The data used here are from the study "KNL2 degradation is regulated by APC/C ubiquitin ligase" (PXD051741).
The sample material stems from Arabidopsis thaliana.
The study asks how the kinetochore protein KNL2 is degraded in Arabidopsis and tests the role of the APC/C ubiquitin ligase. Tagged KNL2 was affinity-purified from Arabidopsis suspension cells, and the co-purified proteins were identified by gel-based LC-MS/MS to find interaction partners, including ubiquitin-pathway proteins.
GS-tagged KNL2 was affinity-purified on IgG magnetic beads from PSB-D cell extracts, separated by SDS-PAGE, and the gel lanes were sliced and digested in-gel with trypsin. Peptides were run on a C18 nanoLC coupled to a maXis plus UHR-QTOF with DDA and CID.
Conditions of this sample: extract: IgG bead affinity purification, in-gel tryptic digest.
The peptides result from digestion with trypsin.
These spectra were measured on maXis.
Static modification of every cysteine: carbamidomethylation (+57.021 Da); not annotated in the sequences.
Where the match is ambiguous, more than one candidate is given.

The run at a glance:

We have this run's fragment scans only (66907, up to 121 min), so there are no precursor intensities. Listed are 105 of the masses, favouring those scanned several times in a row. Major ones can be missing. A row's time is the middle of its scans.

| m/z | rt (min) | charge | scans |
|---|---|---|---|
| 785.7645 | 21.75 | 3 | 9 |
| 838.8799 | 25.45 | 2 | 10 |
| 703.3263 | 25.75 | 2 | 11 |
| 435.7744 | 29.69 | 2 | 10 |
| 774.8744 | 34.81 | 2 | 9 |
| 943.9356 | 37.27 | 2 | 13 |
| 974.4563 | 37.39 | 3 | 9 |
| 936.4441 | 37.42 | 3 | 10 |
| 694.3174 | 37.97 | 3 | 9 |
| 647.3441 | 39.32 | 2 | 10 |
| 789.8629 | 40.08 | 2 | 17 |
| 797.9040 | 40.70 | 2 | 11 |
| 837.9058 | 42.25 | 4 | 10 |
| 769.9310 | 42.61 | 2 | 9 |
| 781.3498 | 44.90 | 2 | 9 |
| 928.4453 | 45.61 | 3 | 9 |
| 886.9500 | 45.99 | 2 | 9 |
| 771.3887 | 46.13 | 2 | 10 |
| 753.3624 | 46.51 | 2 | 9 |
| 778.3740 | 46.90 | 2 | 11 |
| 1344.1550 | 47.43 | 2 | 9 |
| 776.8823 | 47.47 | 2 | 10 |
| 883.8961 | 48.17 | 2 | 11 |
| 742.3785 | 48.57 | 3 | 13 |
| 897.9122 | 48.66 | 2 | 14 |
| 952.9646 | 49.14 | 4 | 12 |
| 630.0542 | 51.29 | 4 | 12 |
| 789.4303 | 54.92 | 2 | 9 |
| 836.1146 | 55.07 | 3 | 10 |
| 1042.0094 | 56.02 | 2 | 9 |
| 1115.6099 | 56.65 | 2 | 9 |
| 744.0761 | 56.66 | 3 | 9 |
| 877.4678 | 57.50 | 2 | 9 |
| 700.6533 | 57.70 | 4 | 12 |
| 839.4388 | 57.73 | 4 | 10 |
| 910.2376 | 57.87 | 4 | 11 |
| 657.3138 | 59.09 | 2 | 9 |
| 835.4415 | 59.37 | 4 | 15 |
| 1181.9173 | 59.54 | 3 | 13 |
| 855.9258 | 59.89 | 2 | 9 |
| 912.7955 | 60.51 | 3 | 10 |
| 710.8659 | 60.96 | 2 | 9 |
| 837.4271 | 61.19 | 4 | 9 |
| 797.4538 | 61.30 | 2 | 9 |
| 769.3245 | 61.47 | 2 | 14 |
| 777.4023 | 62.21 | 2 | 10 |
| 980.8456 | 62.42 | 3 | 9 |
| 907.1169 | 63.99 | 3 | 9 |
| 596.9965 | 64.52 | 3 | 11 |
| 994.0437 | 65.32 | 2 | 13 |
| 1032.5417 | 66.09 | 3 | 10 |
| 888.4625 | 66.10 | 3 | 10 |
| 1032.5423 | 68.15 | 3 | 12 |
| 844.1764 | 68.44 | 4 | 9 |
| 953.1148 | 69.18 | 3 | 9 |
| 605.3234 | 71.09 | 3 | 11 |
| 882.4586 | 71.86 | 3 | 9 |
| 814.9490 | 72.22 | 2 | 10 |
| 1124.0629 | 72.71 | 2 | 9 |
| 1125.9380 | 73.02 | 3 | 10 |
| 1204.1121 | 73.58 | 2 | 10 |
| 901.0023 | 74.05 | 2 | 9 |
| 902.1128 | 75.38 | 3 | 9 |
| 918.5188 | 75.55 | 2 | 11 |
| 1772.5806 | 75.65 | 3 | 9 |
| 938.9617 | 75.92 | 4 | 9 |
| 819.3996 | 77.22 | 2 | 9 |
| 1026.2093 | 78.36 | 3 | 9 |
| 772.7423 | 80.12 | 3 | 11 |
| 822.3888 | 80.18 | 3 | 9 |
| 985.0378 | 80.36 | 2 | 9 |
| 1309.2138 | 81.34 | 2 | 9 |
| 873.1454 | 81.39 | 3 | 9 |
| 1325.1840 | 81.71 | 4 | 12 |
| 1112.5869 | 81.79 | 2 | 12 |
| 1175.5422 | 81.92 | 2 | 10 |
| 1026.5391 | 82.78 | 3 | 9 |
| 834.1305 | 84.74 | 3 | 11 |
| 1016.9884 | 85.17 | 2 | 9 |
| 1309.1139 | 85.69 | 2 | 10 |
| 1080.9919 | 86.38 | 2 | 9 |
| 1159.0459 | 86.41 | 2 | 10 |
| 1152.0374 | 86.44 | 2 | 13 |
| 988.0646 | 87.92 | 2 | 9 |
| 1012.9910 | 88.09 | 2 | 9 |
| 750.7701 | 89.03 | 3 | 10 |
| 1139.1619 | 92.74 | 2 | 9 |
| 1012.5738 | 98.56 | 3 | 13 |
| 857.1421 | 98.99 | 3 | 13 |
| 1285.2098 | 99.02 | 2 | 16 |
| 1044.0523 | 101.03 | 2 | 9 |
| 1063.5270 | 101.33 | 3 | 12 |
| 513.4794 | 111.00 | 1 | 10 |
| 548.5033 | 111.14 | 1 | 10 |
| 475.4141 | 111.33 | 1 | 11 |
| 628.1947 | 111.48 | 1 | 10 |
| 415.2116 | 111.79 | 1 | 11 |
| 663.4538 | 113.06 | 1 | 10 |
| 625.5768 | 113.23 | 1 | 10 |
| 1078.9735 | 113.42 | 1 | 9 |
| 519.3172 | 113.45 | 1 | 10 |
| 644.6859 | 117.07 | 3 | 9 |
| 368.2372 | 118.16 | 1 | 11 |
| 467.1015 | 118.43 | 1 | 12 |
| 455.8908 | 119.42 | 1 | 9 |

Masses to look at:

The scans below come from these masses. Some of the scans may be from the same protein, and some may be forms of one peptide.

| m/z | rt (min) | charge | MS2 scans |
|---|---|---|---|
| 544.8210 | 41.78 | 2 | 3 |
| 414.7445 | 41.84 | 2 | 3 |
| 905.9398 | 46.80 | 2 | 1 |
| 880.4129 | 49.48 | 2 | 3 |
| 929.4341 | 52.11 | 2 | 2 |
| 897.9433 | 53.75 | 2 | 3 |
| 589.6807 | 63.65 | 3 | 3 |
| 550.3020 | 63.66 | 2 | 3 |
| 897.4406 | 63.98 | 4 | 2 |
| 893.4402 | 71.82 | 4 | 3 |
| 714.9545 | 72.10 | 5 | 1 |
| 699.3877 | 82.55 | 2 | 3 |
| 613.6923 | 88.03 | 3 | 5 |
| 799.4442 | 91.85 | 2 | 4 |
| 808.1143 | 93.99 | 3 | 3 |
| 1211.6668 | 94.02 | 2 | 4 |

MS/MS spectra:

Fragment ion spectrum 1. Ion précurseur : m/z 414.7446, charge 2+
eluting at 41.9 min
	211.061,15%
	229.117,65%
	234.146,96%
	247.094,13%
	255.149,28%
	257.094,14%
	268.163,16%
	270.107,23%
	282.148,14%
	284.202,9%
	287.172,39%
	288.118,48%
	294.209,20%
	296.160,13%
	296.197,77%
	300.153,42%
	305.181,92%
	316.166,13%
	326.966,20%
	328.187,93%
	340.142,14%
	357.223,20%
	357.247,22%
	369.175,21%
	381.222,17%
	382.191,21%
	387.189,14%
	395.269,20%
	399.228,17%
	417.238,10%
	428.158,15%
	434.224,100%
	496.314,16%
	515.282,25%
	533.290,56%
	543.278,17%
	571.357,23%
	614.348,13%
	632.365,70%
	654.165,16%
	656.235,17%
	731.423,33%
Annotation: {"234.146": "y2 +SK", "305.181": "y3 +A", "434.224": "y4 +E", "533.290": "y5 +V", "632.365": "y6 +V", "731.423": "y7 +V", "296.197": "b3 +PVV", "395.269": "b4 +V", "287.172": "y3-18", "515.282": "y5-18", "614.348": "y6-18", "229.117": "internal-VE", "270.107": "internal-EAS-18", "288.118": "internal-EAS", "300.153": "internal-VEA", "328.187": "internal-VVE", "387.189": "internal-VEAS"}
Plausible peptides:
#1 PVVVEASK [99%]
Protein: Serine/threonine-protein phosphatase 2A 65 kDa regulatory subunit A alpha isoform (PP2AA1, Q38845)

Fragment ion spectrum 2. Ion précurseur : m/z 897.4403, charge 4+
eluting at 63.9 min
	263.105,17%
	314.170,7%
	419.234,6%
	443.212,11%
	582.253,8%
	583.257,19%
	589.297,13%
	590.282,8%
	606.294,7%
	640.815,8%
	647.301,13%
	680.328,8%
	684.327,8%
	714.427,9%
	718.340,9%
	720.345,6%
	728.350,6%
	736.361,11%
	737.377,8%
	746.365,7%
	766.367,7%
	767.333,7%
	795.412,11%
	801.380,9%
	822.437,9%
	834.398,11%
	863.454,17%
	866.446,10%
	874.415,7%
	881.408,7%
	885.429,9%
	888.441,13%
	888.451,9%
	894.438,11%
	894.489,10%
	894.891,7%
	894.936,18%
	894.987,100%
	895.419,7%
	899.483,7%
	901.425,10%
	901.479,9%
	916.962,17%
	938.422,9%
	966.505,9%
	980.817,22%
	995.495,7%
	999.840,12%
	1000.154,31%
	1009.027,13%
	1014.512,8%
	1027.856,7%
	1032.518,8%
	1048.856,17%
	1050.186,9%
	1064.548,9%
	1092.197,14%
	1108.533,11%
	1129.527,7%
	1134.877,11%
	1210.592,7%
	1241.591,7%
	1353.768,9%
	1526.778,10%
Annotation: {"822.437": "y6", "640.815": "y10^2+", "916.962": "y15^2+", "966.505": "y16^2+ +V", "980.817": "y24^3+", "999.840": "y25^3+ +G", "1048.856": "y26^3+ +F", "1134.877": "y28^3+ +EE", "314.170": "b3 +LAE", "443.212": "b4 +E", "590.282": "b5 +F", "647.301": "b6 +G", "746.365": "y12-17^2+", "795.412": "y13-18^2+", "1014.512": "y17-17^2+", "1210.592": "b21-18^2+"}
Plausible peptides:
#1 LAEEFGPEWAM[+15.9949]QHLVPQVLDMVNNPHYLHR [90%]
Protein: Serine/threonine-protein phosphatase 2A 65 kDa regulatory subunit A alpha isoform (PP2AA1, Q38845)

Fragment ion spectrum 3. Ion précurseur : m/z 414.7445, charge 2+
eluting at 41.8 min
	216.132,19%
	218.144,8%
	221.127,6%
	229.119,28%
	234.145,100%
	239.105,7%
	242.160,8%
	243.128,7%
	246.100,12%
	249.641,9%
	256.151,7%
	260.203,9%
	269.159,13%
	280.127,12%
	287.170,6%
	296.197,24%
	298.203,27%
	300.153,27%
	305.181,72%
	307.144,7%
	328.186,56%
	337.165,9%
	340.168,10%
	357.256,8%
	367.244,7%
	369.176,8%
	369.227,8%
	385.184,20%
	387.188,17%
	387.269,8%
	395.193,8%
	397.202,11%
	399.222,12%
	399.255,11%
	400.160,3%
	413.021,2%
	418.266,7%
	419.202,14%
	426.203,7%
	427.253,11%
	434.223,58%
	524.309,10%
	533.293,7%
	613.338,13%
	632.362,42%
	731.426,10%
Same precursor as scan 1 and at about the same time. The peaks in common include scan 1's b3, y2, y3, y4, y5, y6 and y7.
Annotation: {"234.145": "y2 +SK", "305.181": "y3 +A", "434.223": "y4 +E", "533.293": "y5 +V", "632.362": "y6 +V", "731.426": "y7 +V", "296.197": "b3 +PVV", "524.309": "b5 +VE", "216.132": "y2-18", "287.170": "y3-18", "229.119": "internal-VE", "328.186": "internal-VVE", "387.188": "internal-VEAS", "399.222": "internal-VVEA", "427.253": "internal-VVVE"}
Plausible peptides:
#1 PVVVEASK [99%]
Protein: Serine/threonine-protein phosphatase 2A 65 kDa regulatory subunit A alpha isoform (PP2AA1, Q38845)

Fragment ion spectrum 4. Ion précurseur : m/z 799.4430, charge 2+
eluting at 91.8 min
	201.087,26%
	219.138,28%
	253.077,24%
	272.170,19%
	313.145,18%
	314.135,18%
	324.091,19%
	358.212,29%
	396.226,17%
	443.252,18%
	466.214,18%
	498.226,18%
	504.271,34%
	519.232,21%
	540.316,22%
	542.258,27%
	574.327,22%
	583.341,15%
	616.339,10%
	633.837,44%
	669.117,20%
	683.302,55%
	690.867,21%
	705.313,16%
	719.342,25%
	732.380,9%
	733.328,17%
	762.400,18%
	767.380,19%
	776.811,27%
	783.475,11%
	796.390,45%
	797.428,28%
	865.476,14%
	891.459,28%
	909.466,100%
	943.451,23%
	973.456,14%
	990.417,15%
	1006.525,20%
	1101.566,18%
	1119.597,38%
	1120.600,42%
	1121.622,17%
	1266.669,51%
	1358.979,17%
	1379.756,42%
Annotation: {"219.138": "y2 +SL", "683.302": "b6", "796.390": "b7 +L", "909.466": "b8 +L", "1006.525": "b9 +P", "1119.597": "b10 +I", "1266.669": "b11 +F", "633.837": "b11^2+", "1379.756": "b12 +L", "891.459": "b8-18", "358.212": "internal-PIF", "1120.600": "b10 isotope"}
Plausible peptides:
#1 DSTIEHLLPIFLSL [99%]
Protein: Serine/threonine-protein phosphatase 2A 65 kDa regulatory subunit A alpha isoform (PP2AA1, Q38845)

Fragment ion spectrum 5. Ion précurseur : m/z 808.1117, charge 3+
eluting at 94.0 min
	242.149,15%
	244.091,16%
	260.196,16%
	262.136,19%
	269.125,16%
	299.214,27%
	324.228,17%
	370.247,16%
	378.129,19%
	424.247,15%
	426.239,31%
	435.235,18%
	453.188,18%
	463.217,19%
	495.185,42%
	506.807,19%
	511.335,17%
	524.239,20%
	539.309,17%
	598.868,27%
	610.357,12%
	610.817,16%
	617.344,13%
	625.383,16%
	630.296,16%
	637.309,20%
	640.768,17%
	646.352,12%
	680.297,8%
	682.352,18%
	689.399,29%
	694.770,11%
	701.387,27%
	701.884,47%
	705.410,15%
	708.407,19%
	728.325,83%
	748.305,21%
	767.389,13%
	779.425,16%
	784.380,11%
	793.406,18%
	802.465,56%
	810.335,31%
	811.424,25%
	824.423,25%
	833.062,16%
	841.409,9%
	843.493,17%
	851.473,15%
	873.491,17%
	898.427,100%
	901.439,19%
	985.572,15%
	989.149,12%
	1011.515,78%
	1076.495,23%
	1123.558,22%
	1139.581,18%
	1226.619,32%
Annotation: {"262.136": "y2 +DK", "524.239": "y4 +FD", "728.325": "y6 +GF", "841.409": "y7 +I", "898.427": "y8 +G", "1011.515": "y9 +L", "1139.581": "y10 +Q", "1226.619": "y11 +S", "802.465": "b7", "851.473": "y16-18^2+", "324.228": "internal-PLL", "378.129": "internal-FDD", "610.357": "internal-PLLASQ"}
Plausible peptides:
#1 LAIIEYVPLLASQLGIGFFDDK [90%]
Protein: Serine/threonine-protein phosphatase 2A 65 kDa regulatory subunit A alpha isoform (PP2AA1, Q38845)

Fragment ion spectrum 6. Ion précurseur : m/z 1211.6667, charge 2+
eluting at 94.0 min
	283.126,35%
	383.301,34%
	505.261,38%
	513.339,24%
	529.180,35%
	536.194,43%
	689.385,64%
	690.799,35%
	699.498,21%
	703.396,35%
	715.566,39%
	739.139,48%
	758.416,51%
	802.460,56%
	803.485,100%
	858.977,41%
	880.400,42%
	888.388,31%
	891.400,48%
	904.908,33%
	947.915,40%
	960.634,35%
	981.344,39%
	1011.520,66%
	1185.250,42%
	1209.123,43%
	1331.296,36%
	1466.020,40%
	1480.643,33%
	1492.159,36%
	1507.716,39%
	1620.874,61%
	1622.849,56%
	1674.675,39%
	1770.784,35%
Annotation: {"1011.520": "y9", "1620.874": "y15", "703.396": "b6", "802.460": "b7 +V"}
Plausible peptides:
#1 LAIIEYVPLLASQLGIGFFDDK [35%]
Protein: Serine/threonine-protein phosphatase 2A 65 kDa regulatory subunit A alpha isoform (PP2AA1, Q38845), if the peptide is right

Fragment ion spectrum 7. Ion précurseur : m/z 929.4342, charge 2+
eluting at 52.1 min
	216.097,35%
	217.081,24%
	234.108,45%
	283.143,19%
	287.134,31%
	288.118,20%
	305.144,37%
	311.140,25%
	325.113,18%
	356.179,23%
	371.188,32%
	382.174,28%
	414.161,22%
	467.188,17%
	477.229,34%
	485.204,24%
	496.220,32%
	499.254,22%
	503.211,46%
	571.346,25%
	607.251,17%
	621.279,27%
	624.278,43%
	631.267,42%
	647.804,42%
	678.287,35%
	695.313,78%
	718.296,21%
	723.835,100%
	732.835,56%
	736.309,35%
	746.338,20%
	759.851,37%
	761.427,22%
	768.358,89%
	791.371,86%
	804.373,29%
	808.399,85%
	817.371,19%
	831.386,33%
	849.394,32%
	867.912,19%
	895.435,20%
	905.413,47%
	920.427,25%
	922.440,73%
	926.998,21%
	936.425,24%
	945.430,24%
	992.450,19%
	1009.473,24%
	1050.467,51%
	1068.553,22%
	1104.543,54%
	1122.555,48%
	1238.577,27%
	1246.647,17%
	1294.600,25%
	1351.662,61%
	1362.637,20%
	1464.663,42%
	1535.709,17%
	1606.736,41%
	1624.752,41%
Annotation: {"234.108": "y2 +QS", "305.144": "y3 +A", "477.229": "y5 +TA", "621.279": "y7 +GS", "736.309": "y8 +D", "849.394": "y9 +I", "936.425": "y10 +S", "1050.467": "y11 +N", "1362.637": "y14 +QAL", "311.140": "b2 +YF", "382.174": "b3 +A", "496.220": "b4 +N", "624.278": "b5 +Q", "695.313": "b6 +A", "808.399": "b7 +L", "922.440": "b8 +N", "1009.473": "b9 +S", "1122.555": "b10 +I", "1294.600": "b12 +DG", "1624.752": "b16", "216.097": "y2-18", "217.081": "y2-17", "287.134": "y3-18", "288.118": "y3-17", "718.296": "y8-18", "831.386": "y9-18", "607.251": "b5-17", "678.287": "b6-17", "791.371": "b7-17", "905.413": "b8-17", "992.450": "b9-17", "1104.543": "b10-18", "1464.663": "b14-18", "1535.709": "b15-18", "1606.736": "b16-18", "283.143": "a2", "920.427": "precursor-18^2+"}
Plausible peptides:
#1 YFANQALNSIDGSTAAQS [99%]
Protein: Serine/threonine-protein phosphatase 2A 65 kDa regulatory subunit A alpha isoform (PP2AA1, Q38845)

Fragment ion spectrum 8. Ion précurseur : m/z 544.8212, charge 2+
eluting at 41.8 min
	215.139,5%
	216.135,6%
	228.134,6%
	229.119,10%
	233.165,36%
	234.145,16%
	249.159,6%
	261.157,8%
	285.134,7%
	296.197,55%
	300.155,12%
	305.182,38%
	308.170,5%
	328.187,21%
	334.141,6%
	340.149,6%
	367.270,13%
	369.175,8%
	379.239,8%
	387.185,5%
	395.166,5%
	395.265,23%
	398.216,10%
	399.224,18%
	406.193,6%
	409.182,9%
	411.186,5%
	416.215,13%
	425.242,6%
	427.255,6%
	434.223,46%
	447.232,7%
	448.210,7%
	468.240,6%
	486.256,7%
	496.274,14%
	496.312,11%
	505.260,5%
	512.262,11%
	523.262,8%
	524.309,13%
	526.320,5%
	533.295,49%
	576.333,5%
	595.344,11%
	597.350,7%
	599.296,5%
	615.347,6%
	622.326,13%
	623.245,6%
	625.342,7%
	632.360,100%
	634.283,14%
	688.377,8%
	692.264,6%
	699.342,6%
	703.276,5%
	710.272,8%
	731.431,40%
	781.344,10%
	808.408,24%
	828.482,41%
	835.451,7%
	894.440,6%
Relative to scan 1, the neutral mass is about 260.15 Da heavier. Shared peaks include scan 1's y2, y3, y4, y5, y6 and y7.
Annotation: {"234.145": "y2 +SK", "305.182": "y3 +A", "434.223": "y4 +E", "533.295": "y5 +V", "632.360": "y6 +V", "731.431": "y7 +V", "828.482": "y8 +P", "261.157": "b2 +FL", "216.135": "y2-18", "416.215": "y4-18", "308.170": "y6-17^2+", "233.165": "a2", "229.119": "internal-VE", "296.197": "internal-PVV", "300.155": "internal-VEA", "328.187": "internal-VVE", "387.185": "internal-VEAS", "395.265": "internal-PVVV", "399.224": "internal-VVEA", "427.255": "internal-VVVE", "524.309": "internal-PVVVE", "595.344": "internal-PVVVEA"}
Plausible peptides:
#1 FLPVVVEASK [99%]
Protein: Serine/threonine-protein phosphatase 2A 65 kDa regulatory subunit A alpha isoform (PP2AA1, Q38845)

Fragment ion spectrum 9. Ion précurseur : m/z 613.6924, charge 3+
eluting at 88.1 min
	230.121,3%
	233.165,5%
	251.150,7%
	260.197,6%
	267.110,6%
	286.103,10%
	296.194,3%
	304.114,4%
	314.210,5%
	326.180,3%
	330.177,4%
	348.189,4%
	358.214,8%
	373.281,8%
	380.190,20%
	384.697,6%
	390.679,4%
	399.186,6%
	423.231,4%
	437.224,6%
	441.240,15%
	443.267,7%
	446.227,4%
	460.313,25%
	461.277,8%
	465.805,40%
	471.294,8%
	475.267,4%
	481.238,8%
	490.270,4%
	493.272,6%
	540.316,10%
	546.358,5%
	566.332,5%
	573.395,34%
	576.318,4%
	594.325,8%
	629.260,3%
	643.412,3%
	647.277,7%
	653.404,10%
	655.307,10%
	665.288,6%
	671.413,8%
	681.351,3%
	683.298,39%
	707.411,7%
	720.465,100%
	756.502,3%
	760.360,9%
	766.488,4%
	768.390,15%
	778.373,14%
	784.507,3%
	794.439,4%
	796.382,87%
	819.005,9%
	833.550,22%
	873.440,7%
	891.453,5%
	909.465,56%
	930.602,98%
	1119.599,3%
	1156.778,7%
Relative to scan 4, this peptide measures about 241.18 Da heavier. The peaks in common include that scan's b6, b7, b8 and b10. Shifted by that mass: scan 4's y2 to 460.313 (y4 here).
Annotation: {"260.197": "y2 +LK", "373.281": "y3 +L", "460.313": "y4 +S", "573.395": "y5 +L", "720.465": "y6 +F", "833.550": "y7 +I", "930.602": "y8 +P", "465.805": "y8^2+", "1156.778": "y10 +LL", "819.005": "y14^2+", "304.114": "b3 +DST", "683.298": "b6 +IEH", "796.382": "b7 +L", "909.465": "b8 +L", "1119.599": "b10 +PI", "286.103": "b3-18", "399.186": "b4-18", "665.288": "b6-18", "778.373": "b7-18", "891.453": "b8-18", "655.307": "a6", "768.390": "a7", "251.150": "internal-HL", "267.110": "internal-EH", "314.210": "internal-LSL", "348.189": "internal-FLS", "358.214": "internal-PIF", "380.190": "internal-IEH", "461.277": "internal-IFLS", "471.294": "internal-LPIF", "481.238": "internal-TIEH", "671.413": "internal-PIFLSL"}
Plausible peptides:
#1 DSTIEHLLPIFLSLLK [99%]
Protein: Serine/threonine-protein phosphatase 2A 65 kDa regulatory subunit A alpha isoform (PP2AA1, Q38845)

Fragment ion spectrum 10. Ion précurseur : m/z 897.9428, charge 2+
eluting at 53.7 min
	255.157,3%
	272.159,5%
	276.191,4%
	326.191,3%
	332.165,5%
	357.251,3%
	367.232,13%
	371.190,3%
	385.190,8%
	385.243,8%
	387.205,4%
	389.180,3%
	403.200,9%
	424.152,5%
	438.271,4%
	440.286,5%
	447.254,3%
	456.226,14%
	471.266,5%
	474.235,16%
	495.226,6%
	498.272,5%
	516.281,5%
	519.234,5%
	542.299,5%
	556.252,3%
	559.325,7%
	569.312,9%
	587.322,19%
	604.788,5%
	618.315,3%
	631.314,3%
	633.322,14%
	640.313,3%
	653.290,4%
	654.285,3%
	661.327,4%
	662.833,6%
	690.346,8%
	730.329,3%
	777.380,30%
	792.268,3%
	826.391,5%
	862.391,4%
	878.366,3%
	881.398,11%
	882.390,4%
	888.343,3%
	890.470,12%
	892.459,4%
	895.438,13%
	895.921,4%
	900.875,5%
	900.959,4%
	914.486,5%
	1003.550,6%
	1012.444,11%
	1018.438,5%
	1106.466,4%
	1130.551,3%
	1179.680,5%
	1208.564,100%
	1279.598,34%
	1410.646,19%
Annotation: {"495.226": "y4", "881.398": "y8", "1012.444": "y9 +M", "556.252": "y10^2+ +V", "1208.564": "y11 +P", "604.788": "y11^2+", "1279.598": "y12 +A", "640.313": "y12^2+", "1410.646": "y13 +M", "272.159": "b3 +AIS", "385.243": "b4 +L", "516.281": "b5 +M", "587.322": "b6 +A", "914.486": "b9 +PVM", "367.232": "b4-18", "498.272": "b5-18", "569.312": "b6-18", "357.251": "a4", "559.325": "a6", "332.165": "internal-SLM", "385.190": "internal-PVMG", "403.200": "internal-SLMA"}
Plausible peptides:
#1 AISLMAPVMGSEITCSK [99%]
Protein: Serine/threonine-protein phosphatase 2A 65 kDa regulatory subunit A alpha isoform (PP2AA1, Q38845)

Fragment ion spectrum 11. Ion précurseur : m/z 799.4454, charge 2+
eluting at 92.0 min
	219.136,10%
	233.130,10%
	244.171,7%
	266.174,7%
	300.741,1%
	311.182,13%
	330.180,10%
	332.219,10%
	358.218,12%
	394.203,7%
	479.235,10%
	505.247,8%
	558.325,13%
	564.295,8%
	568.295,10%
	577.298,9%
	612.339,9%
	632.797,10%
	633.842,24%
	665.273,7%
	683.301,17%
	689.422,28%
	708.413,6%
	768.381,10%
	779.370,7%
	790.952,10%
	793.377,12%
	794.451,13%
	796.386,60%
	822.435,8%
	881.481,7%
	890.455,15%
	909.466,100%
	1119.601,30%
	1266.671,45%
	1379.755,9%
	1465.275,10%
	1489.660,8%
The same precursor as scan 4 and at about the same time. Recurring here: that scan's b6, b7, b8, b10, b11, b11^2+, b12 and y2.
Annotation: {"219.136": "y2 +SL", "332.219": "y3 +L", "689.422": "y6 +PIF", "683.301": "b6", "796.386": "b7 +L", "909.466": "b8 +L", "1119.601": "b10 +PI", "1266.671": "b11 +F", "633.842": "b11^2+", "1379.755": "b12 +L", "558.325": "internal-PIFLS"}
Plausible peptides:
#1 DSTIEHLLPIFLSL [90%]
Protein: Serine/threonine-protein phosphatase 2A 65 kDa regulatory subunit A alpha isoform (PP2AA1, Q38845)

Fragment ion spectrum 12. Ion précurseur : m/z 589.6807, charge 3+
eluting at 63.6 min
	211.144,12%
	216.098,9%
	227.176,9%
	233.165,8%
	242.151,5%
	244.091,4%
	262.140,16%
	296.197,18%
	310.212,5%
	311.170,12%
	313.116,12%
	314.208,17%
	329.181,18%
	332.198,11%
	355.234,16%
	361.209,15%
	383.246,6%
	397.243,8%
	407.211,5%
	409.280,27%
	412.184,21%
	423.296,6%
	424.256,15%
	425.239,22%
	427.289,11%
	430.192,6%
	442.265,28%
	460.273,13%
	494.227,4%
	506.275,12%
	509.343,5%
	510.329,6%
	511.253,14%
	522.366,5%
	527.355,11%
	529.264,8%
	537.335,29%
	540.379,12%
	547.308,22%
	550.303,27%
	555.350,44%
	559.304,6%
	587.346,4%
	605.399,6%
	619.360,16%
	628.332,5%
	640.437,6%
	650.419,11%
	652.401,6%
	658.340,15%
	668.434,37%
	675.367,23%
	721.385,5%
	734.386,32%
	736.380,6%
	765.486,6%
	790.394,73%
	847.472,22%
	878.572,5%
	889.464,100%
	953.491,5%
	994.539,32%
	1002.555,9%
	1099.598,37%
Annotation: {"262.140": "y2 +DK", "361.209": "y3 +V", "460.273": "y4 +V", "547.308": "y5 +S", "675.367": "y6 +Q", "790.394": "y7 +D", "889.464": "y8 +V", "1002.555": "y9 +I", "1099.598": "y10 +P", "550.303": "y10^2+", "227.176": "b2 +LL", "355.234": "b3 +Q", "442.265": "b4 +S", "555.350": "b5 +L", "668.434": "b6 +I", "765.486": "b7 +P", "878.572": "b8 +I", "658.340": "y6-17", "329.181": "y6-18^2+", "424.256": "b4-18", "425.239": "b4-17", "537.335": "b5-18", "650.419": "b6-18", "527.355": "a5", "640.437": "a6", "211.144": "internal-IP", "216.098": "internal-QS", "242.151": "internal-LQ", "244.091": "internal-DQ", "296.197": "internal-SLI-18", "310.212": "internal-PIV", "314.208": "internal-SLI", "423.296": "internal-IPIV", "430.192": "internal-VDQS"}
Plausible peptides:
#1 LLQSLIPIVDQSVVDK [99%]
Protein: Serine/threonine-protein phosphatase 2A 65 kDa regulatory subunit A alpha isoform (PP2AA1, Q38845)
Likely also present: AIFLDLVTMR, charge 2, m/z 589.83; its peaks: b3 332.198, y4 506.275, y5 619.360, y6 734.386, y7 847.472, y8 994.539

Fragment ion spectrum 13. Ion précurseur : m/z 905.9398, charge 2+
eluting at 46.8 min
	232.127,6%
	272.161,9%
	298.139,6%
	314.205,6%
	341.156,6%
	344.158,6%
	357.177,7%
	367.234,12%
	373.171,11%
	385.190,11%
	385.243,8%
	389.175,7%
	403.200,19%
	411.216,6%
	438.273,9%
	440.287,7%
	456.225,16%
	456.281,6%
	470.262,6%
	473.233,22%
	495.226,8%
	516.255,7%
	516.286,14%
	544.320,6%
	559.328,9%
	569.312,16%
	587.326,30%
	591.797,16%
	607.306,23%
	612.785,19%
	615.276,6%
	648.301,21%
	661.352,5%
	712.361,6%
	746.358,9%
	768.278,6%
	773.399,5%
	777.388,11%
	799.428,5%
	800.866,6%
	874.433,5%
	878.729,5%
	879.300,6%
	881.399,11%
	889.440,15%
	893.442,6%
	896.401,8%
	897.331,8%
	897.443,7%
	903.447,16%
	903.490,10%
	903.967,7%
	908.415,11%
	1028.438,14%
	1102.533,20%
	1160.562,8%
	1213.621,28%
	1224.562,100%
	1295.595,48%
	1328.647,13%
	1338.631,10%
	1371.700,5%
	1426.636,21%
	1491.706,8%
Relative to scan 10, the neutral mass is about 15.99 Da heavier. Recurring here: that scan's b3, b4, b5, b6, y4 and y8. Shifted by that mass, divided by the ion's charge: that scan's y9 to 1028.438, y11 to 1224.562, y11^2+ to 612.785, y12 to 1295.595, y12^2+ to 648.301.
Annotation: {"495.226": "y4", "881.399": "y8", "1028.438": "y9 +M[+15.9949]", "1224.562": "y11 +PV", "612.785": "y11^2+", "1295.595": "y12 +A", "648.301": "y12^2+", "1426.636": "y13 +M", "272.161": "b3 +AIS", "385.243": "b4 +L", "516.286": "b5 +M", "587.326": "b6 +A", "1160.562": "y11-64", "367.234": "b4-18", "569.312": "b6-18", "559.328": "a6", "403.200": "internal-SLMA"}
Plausible peptides:
#1 AISLMAPVM[+15.9949]GSEITCSK [90%]
Protein: Serine/threonine-protein phosphatase 2A 65 kDa regulatory subunit A alpha isoform (PP2AA1, Q38845)

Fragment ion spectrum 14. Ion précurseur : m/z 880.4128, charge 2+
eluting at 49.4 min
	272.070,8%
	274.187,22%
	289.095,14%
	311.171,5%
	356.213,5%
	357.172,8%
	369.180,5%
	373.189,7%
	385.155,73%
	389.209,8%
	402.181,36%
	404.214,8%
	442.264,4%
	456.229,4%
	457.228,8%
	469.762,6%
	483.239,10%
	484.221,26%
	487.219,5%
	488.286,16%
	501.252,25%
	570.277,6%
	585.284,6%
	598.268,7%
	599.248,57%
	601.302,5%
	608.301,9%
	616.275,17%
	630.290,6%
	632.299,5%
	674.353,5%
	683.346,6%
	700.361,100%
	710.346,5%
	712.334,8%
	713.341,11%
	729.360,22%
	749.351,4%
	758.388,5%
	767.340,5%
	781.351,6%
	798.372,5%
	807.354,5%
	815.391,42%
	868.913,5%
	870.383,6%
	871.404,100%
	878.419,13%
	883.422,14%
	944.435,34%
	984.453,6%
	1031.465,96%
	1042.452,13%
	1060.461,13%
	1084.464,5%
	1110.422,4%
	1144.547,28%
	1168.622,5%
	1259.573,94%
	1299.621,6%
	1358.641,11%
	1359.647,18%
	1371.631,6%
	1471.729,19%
Annotation: {"274.187": "y2 +VR", "389.209": "y3 +D", "488.286": "y4 +V", "700.361": "y6 +PD", "815.391": "y7 +D", "944.435": "y8 +E", "1031.465": "y9 +S", "1144.547": "y10 +L", "1259.573": "y11 +D", "630.290": "y11^2+", "1358.641": "y12 +V", "1471.729": "y13 +L", "289.095": "b2 +QC", "402.181": "b3 +L", "501.252": "b4 +V", "616.275": "b5 +D", "729.360": "b6 +L", "1060.461": "b9 +SED", "272.070": "b2-17", "385.155": "b3-17", "483.239": "b4-18", "484.221": "b4-17", "598.268": "b5-18", "599.248": "b5-17", "712.334": "b6-17", "798.372": "b7-18", "1042.452": "b9-18", "871.404": "precursor-18^2+", "373.189": "internal-CLV", "1359.647": "y12 isotope"}
Plausible peptides:
#1 QCLVDLSEDPDVDVR [99%]
Protein: Serine/threonine-protein phosphatase 2A 65 kDa regulatory subunit A alpha isoform (PP2AA1, Q38845)

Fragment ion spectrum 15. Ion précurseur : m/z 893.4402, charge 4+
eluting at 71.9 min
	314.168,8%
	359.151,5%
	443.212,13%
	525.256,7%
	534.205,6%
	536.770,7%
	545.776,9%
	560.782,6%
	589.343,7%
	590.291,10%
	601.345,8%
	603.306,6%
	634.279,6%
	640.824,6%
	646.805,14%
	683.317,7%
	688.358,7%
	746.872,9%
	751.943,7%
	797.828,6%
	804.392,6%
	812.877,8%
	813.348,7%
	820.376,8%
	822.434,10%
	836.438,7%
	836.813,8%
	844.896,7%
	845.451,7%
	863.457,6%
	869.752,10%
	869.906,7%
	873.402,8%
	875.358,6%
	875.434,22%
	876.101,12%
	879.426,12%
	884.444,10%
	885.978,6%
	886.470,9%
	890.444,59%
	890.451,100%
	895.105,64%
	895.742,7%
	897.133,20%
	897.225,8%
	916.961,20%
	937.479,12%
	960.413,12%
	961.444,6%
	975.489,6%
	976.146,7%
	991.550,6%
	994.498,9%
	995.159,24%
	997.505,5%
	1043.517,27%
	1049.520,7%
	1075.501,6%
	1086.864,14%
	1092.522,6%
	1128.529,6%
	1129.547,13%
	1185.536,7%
Against scan 2, the neutral mass is about 16.00 Da lighter. Recurring here: that scan's b3, b4, b5, y6, y10^2+ and y15^2+. Shifted by that mass, divided by the ion's charge: that scan's y24^3+ to 975.489, y25^3+ to 994.498, y26^3+ to 1043.517, y28^3+ to 1129.547.
Annotation: {"822.434": "y6", "640.824": "y10^2+", "916.961": "y15^2+", "975.489": "y24^3+", "994.498": "y25^3+ +G", "1043.517": "y26^3+ +F", "1129.547": "y28^3+ +EE", "314.168": "b3 +LAE", "443.212": "b4 +E", "590.291": "b5 +F", "873.402": "b8 +GPE", "820.376": "b14^2+", "869.906": "b15^2+ +V", "995.159": "b26^3+", "1049.520": "b27^3+ +Y"}
Plausible peptides:
#1 LAEEFGPEWAMQHLVPQVLDMVNNPHYLHR [90%]
Protein: Serine/threonine-protein phosphatase 2A 65 kDa regulatory subunit A alpha isoform (PP2AA1, Q38845)

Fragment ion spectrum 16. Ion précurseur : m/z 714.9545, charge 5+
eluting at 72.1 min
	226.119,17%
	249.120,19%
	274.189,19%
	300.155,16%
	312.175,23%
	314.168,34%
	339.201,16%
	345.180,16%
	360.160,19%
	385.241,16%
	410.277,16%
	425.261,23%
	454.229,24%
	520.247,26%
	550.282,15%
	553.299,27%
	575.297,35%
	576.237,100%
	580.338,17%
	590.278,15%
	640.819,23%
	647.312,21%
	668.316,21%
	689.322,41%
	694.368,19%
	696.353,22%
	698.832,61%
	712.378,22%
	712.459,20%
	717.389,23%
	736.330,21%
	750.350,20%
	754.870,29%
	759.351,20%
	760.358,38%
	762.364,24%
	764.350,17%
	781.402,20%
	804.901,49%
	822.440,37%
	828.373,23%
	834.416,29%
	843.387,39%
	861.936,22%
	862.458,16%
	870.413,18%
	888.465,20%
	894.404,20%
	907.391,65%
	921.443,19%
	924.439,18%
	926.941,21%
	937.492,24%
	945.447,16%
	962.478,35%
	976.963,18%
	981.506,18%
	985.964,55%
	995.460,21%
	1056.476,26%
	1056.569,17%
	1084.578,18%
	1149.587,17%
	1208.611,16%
The same neutral mass as scan 15, at another charge and at about the same time. The peaks in common include scan 15's b3, b5, y6 and y10^2+.
Annotation: {"312.175": "y2 +HR", "425.261": "y3 +L", "822.440": "y6 +PHY", "1149.587": "y9 +VNN", "575.297": "y9^2+", "640.819": "y10^2+ +M", "754.870": "y12^2+ +LD", "314.168": "b3 +LAE", "590.278": "b5 +EF", "647.312": "b6 +G", "689.322": "y11-18^2+"}
Plausible peptides:
#1 LAEEFGPEWAMQHLVPQVLDMVNNPHYLHR [90%]
Protein: Serine/threonine-protein phosphatase 2A 65 kDa regulatory subunit A alpha isoform (PP2AA1, Q38845)

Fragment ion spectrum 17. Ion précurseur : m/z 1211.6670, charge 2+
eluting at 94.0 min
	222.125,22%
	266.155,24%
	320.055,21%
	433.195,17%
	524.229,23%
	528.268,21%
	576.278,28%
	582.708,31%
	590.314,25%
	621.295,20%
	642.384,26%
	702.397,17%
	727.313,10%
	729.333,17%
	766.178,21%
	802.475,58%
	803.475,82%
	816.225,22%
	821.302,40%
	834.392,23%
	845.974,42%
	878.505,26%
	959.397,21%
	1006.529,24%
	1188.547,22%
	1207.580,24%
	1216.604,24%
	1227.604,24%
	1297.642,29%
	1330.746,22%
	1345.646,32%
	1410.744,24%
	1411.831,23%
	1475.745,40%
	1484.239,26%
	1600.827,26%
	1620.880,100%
Annotation: {"524.229": "y4", "1297.642": "y12", "1410.744": "y13 +L", "1620.880": "y15 +PL", "1006.529": "y18^2+ +EYV", "802.475": "b7", "1411.831": "b13"}
Plausible peptides:
#1 LAIIEYVPLLASQLGIGFFDDK [90%]
Protein: Serine/threonine-protein phosphatase 2A 65 kDa regulatory subunit A alpha isoform (PP2AA1, Q38845)

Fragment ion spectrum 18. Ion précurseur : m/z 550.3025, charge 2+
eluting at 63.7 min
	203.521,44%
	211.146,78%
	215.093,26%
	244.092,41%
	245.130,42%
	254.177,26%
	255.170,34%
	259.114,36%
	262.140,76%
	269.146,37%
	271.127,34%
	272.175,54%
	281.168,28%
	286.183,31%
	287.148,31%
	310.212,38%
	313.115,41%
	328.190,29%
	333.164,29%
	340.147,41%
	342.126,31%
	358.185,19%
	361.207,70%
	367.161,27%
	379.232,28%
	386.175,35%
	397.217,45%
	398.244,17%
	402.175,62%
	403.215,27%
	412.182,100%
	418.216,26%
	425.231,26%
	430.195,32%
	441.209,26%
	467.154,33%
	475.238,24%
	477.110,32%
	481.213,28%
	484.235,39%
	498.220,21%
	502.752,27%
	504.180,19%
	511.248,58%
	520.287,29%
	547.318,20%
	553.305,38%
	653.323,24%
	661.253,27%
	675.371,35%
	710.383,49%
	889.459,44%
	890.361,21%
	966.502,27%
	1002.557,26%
Relative to scan 12, this peptide measures about 667.43 Da lighter. Shared peaks include scan 12's y2, y3, y5, y6, y8 and y9. Moved by the same mass: that scan's b8 to 211.146 (b2 here).
Annotation: {"262.140": "y2 +DK", "361.207": "y3 +V", "547.318": "y5 +SV", "675.371": "y6 +Q", "889.459": "y8 +VD", "1002.557": "y9 +I", "211.146": "b2 +PI", "310.212": "b3 +V", "425.231": "b4 +D", "553.305": "b5 +Q", "328.190": "internal-IVD", "430.195": "internal-VDQS"}
Plausible peptides:
#1 PIVDQSVVDK [99%]
Protein: Serine/threonine-protein phosphatase 2A 65 kDa regulatory subunit A alpha isoform (PP2AA1, Q38845)

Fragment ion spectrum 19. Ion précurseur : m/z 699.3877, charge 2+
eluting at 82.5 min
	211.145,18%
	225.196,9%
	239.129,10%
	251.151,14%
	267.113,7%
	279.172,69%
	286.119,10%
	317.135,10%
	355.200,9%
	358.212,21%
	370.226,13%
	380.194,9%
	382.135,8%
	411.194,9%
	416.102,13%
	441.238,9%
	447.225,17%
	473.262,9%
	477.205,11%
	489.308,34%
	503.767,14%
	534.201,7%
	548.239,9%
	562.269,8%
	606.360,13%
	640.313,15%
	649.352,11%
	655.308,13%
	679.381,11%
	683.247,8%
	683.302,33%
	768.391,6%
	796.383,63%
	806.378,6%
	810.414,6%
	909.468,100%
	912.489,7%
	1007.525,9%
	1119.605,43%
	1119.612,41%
Compared with scan 4, the neutral mass is about 200.11 Da lighter. Shared peaks include that scan's b6, b7, b8 and b10.
Annotation: {"279.172": "y2 +FL", "489.308": "y4 +PI", "683.302": "b6", "796.383": "b7 +L", "909.468": "b8 +L", "503.767": "b9^2+ +P", "1119.605": "b10 +I", "655.308": "a6", "768.391": "a7", "211.145": "internal-LP", "251.151": "internal-HL", "358.212": "internal-PIF", "380.194": "internal-IEH"}
Plausible peptides:
#1 DSTIEHLLPIFL [75%]
Protein: Serine/threonine-protein phosphatase 2A 65 kDa regulatory subunit A alpha isoform (PP2AA1, Q38845), if the peptide is right

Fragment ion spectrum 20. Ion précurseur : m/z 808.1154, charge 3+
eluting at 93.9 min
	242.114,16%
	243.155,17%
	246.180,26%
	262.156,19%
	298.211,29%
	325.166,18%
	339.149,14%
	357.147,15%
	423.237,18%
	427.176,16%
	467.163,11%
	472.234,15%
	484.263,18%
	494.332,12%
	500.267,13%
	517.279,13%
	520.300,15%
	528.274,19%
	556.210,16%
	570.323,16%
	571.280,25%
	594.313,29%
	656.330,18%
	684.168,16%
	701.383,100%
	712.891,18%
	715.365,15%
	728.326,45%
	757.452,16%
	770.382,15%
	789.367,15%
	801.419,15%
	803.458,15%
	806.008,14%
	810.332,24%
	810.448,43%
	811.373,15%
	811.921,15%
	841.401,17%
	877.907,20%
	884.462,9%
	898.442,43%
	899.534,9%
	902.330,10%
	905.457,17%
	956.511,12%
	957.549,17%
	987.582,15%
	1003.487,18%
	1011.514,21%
Same precursor as scan 5 and at about the same time. Recurring here: scan 5's y6, y7, y8 and y9.
Annotation: {"728.326": "y6", "841.401": "y7 +I", "898.442": "y8 +G", "1011.514": "y9 +L", "298.211": "b3 +LAI", "899.534": "b8"}
Plausible peptides:
#1 LAIIEYVPLLASQLGIGFFDDK [90%]
Protein: Serine/threonine-protein phosphatase 2A 65 kDa regulatory subunit A alpha isoform (PP2AA1, Q38845)

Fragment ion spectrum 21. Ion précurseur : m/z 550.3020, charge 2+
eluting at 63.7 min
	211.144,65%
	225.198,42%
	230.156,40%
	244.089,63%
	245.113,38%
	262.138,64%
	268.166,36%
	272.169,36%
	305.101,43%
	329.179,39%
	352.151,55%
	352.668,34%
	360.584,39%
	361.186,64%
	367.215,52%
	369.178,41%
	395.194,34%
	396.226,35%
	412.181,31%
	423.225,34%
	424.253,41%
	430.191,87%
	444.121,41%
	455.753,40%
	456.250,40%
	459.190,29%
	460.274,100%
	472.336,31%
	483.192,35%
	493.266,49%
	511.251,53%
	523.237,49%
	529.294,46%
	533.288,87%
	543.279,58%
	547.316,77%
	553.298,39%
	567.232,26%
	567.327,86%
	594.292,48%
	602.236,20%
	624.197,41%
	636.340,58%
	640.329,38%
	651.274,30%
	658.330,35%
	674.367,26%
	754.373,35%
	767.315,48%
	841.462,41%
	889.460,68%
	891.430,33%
Annotation: {"262.138": "y2 +DK", "460.274": "y4 +VV", "547.316": "y5 +S", "889.460": "y8 +VDQ", "211.144": "b2 +PI", "553.298": "b5 +VDQ", "640.329": "b6 +S", "245.113": "y2-17", "529.294": "y5-18", "658.330": "y6-17", "329.179": "y6-18^2+", "493.266": "y9-17^2+", "430.191": "internal-VDQS"}
Plausible peptides:
#1 PIVDQSVVDK [30%]
Protein: Serine/threonine-protein phosphatase 2A 65 kDa regulatory subunit A alpha isoform (PP2AA1, Q38845), if the peptide is right

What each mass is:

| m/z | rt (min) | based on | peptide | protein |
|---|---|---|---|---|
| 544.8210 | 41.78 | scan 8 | FLPVVVEASK | PP2AA1 |
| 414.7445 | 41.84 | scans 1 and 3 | PVVVEASK | PP2AA1 |
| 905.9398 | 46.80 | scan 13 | AISLMAPVM[+15.9949]GSEITCSK | PP2AA1 |
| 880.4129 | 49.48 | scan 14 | QCLVDLSEDPDVDVR | PP2AA1 |
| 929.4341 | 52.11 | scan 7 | YFANQALNSIDGSTAAQS | PP2AA1 |
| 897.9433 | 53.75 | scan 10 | AISLMAPVMGSEITCSK | PP2AA1 |
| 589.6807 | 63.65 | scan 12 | LLQSLIPIVDQSVVDK | PP2AA1 |
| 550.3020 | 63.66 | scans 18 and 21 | PIVDQSVVDK | PP2AA1 |
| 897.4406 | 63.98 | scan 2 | LAEEFGPEWAM[+15.9949]QHLVPQVLDMVNNPHYLHR | PP2AA1 |
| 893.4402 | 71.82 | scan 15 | LAEEFGPEWAMQHLVPQVLDMVNNPHYLHR | PP2AA1 |
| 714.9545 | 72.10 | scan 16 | LAEEFGPEWAMQHLVPQVLDMVNNPHYLHR | PP2AA1 |
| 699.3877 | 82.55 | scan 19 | DSTIEHLLPIFL (uncertain) | PP2AA1, if the peptide is right |
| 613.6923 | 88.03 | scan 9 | DSTIEHLLPIFLSLLK | PP2AA1 |
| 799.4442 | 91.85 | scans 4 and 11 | DSTIEHLLPIFLSL | PP2AA1 |
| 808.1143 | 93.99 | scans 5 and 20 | LAIIEYVPLLASQLGIGFFDDK | PP2AA1 |
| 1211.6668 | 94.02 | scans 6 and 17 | LAIIEYVPLLASQLGIGFFDDK | PP2AA1 |

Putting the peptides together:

- Scans 1, 2, 3, 4, 5, 7, 8, 9, 10, 11, 12, 13, 14, 15, 16, 17, 18 and 20: 11 peptides of Serine/threonine-protein phosphatase 2A 65 kDa regulatory subunit A alpha isoform (PP2AA1, Q38845). These scans cover residues 353-368, 415-436, 463-492, 498-524, 537-552 and 556-588 of its 588 residues. Scans 6, 19 and 21 may belong here too.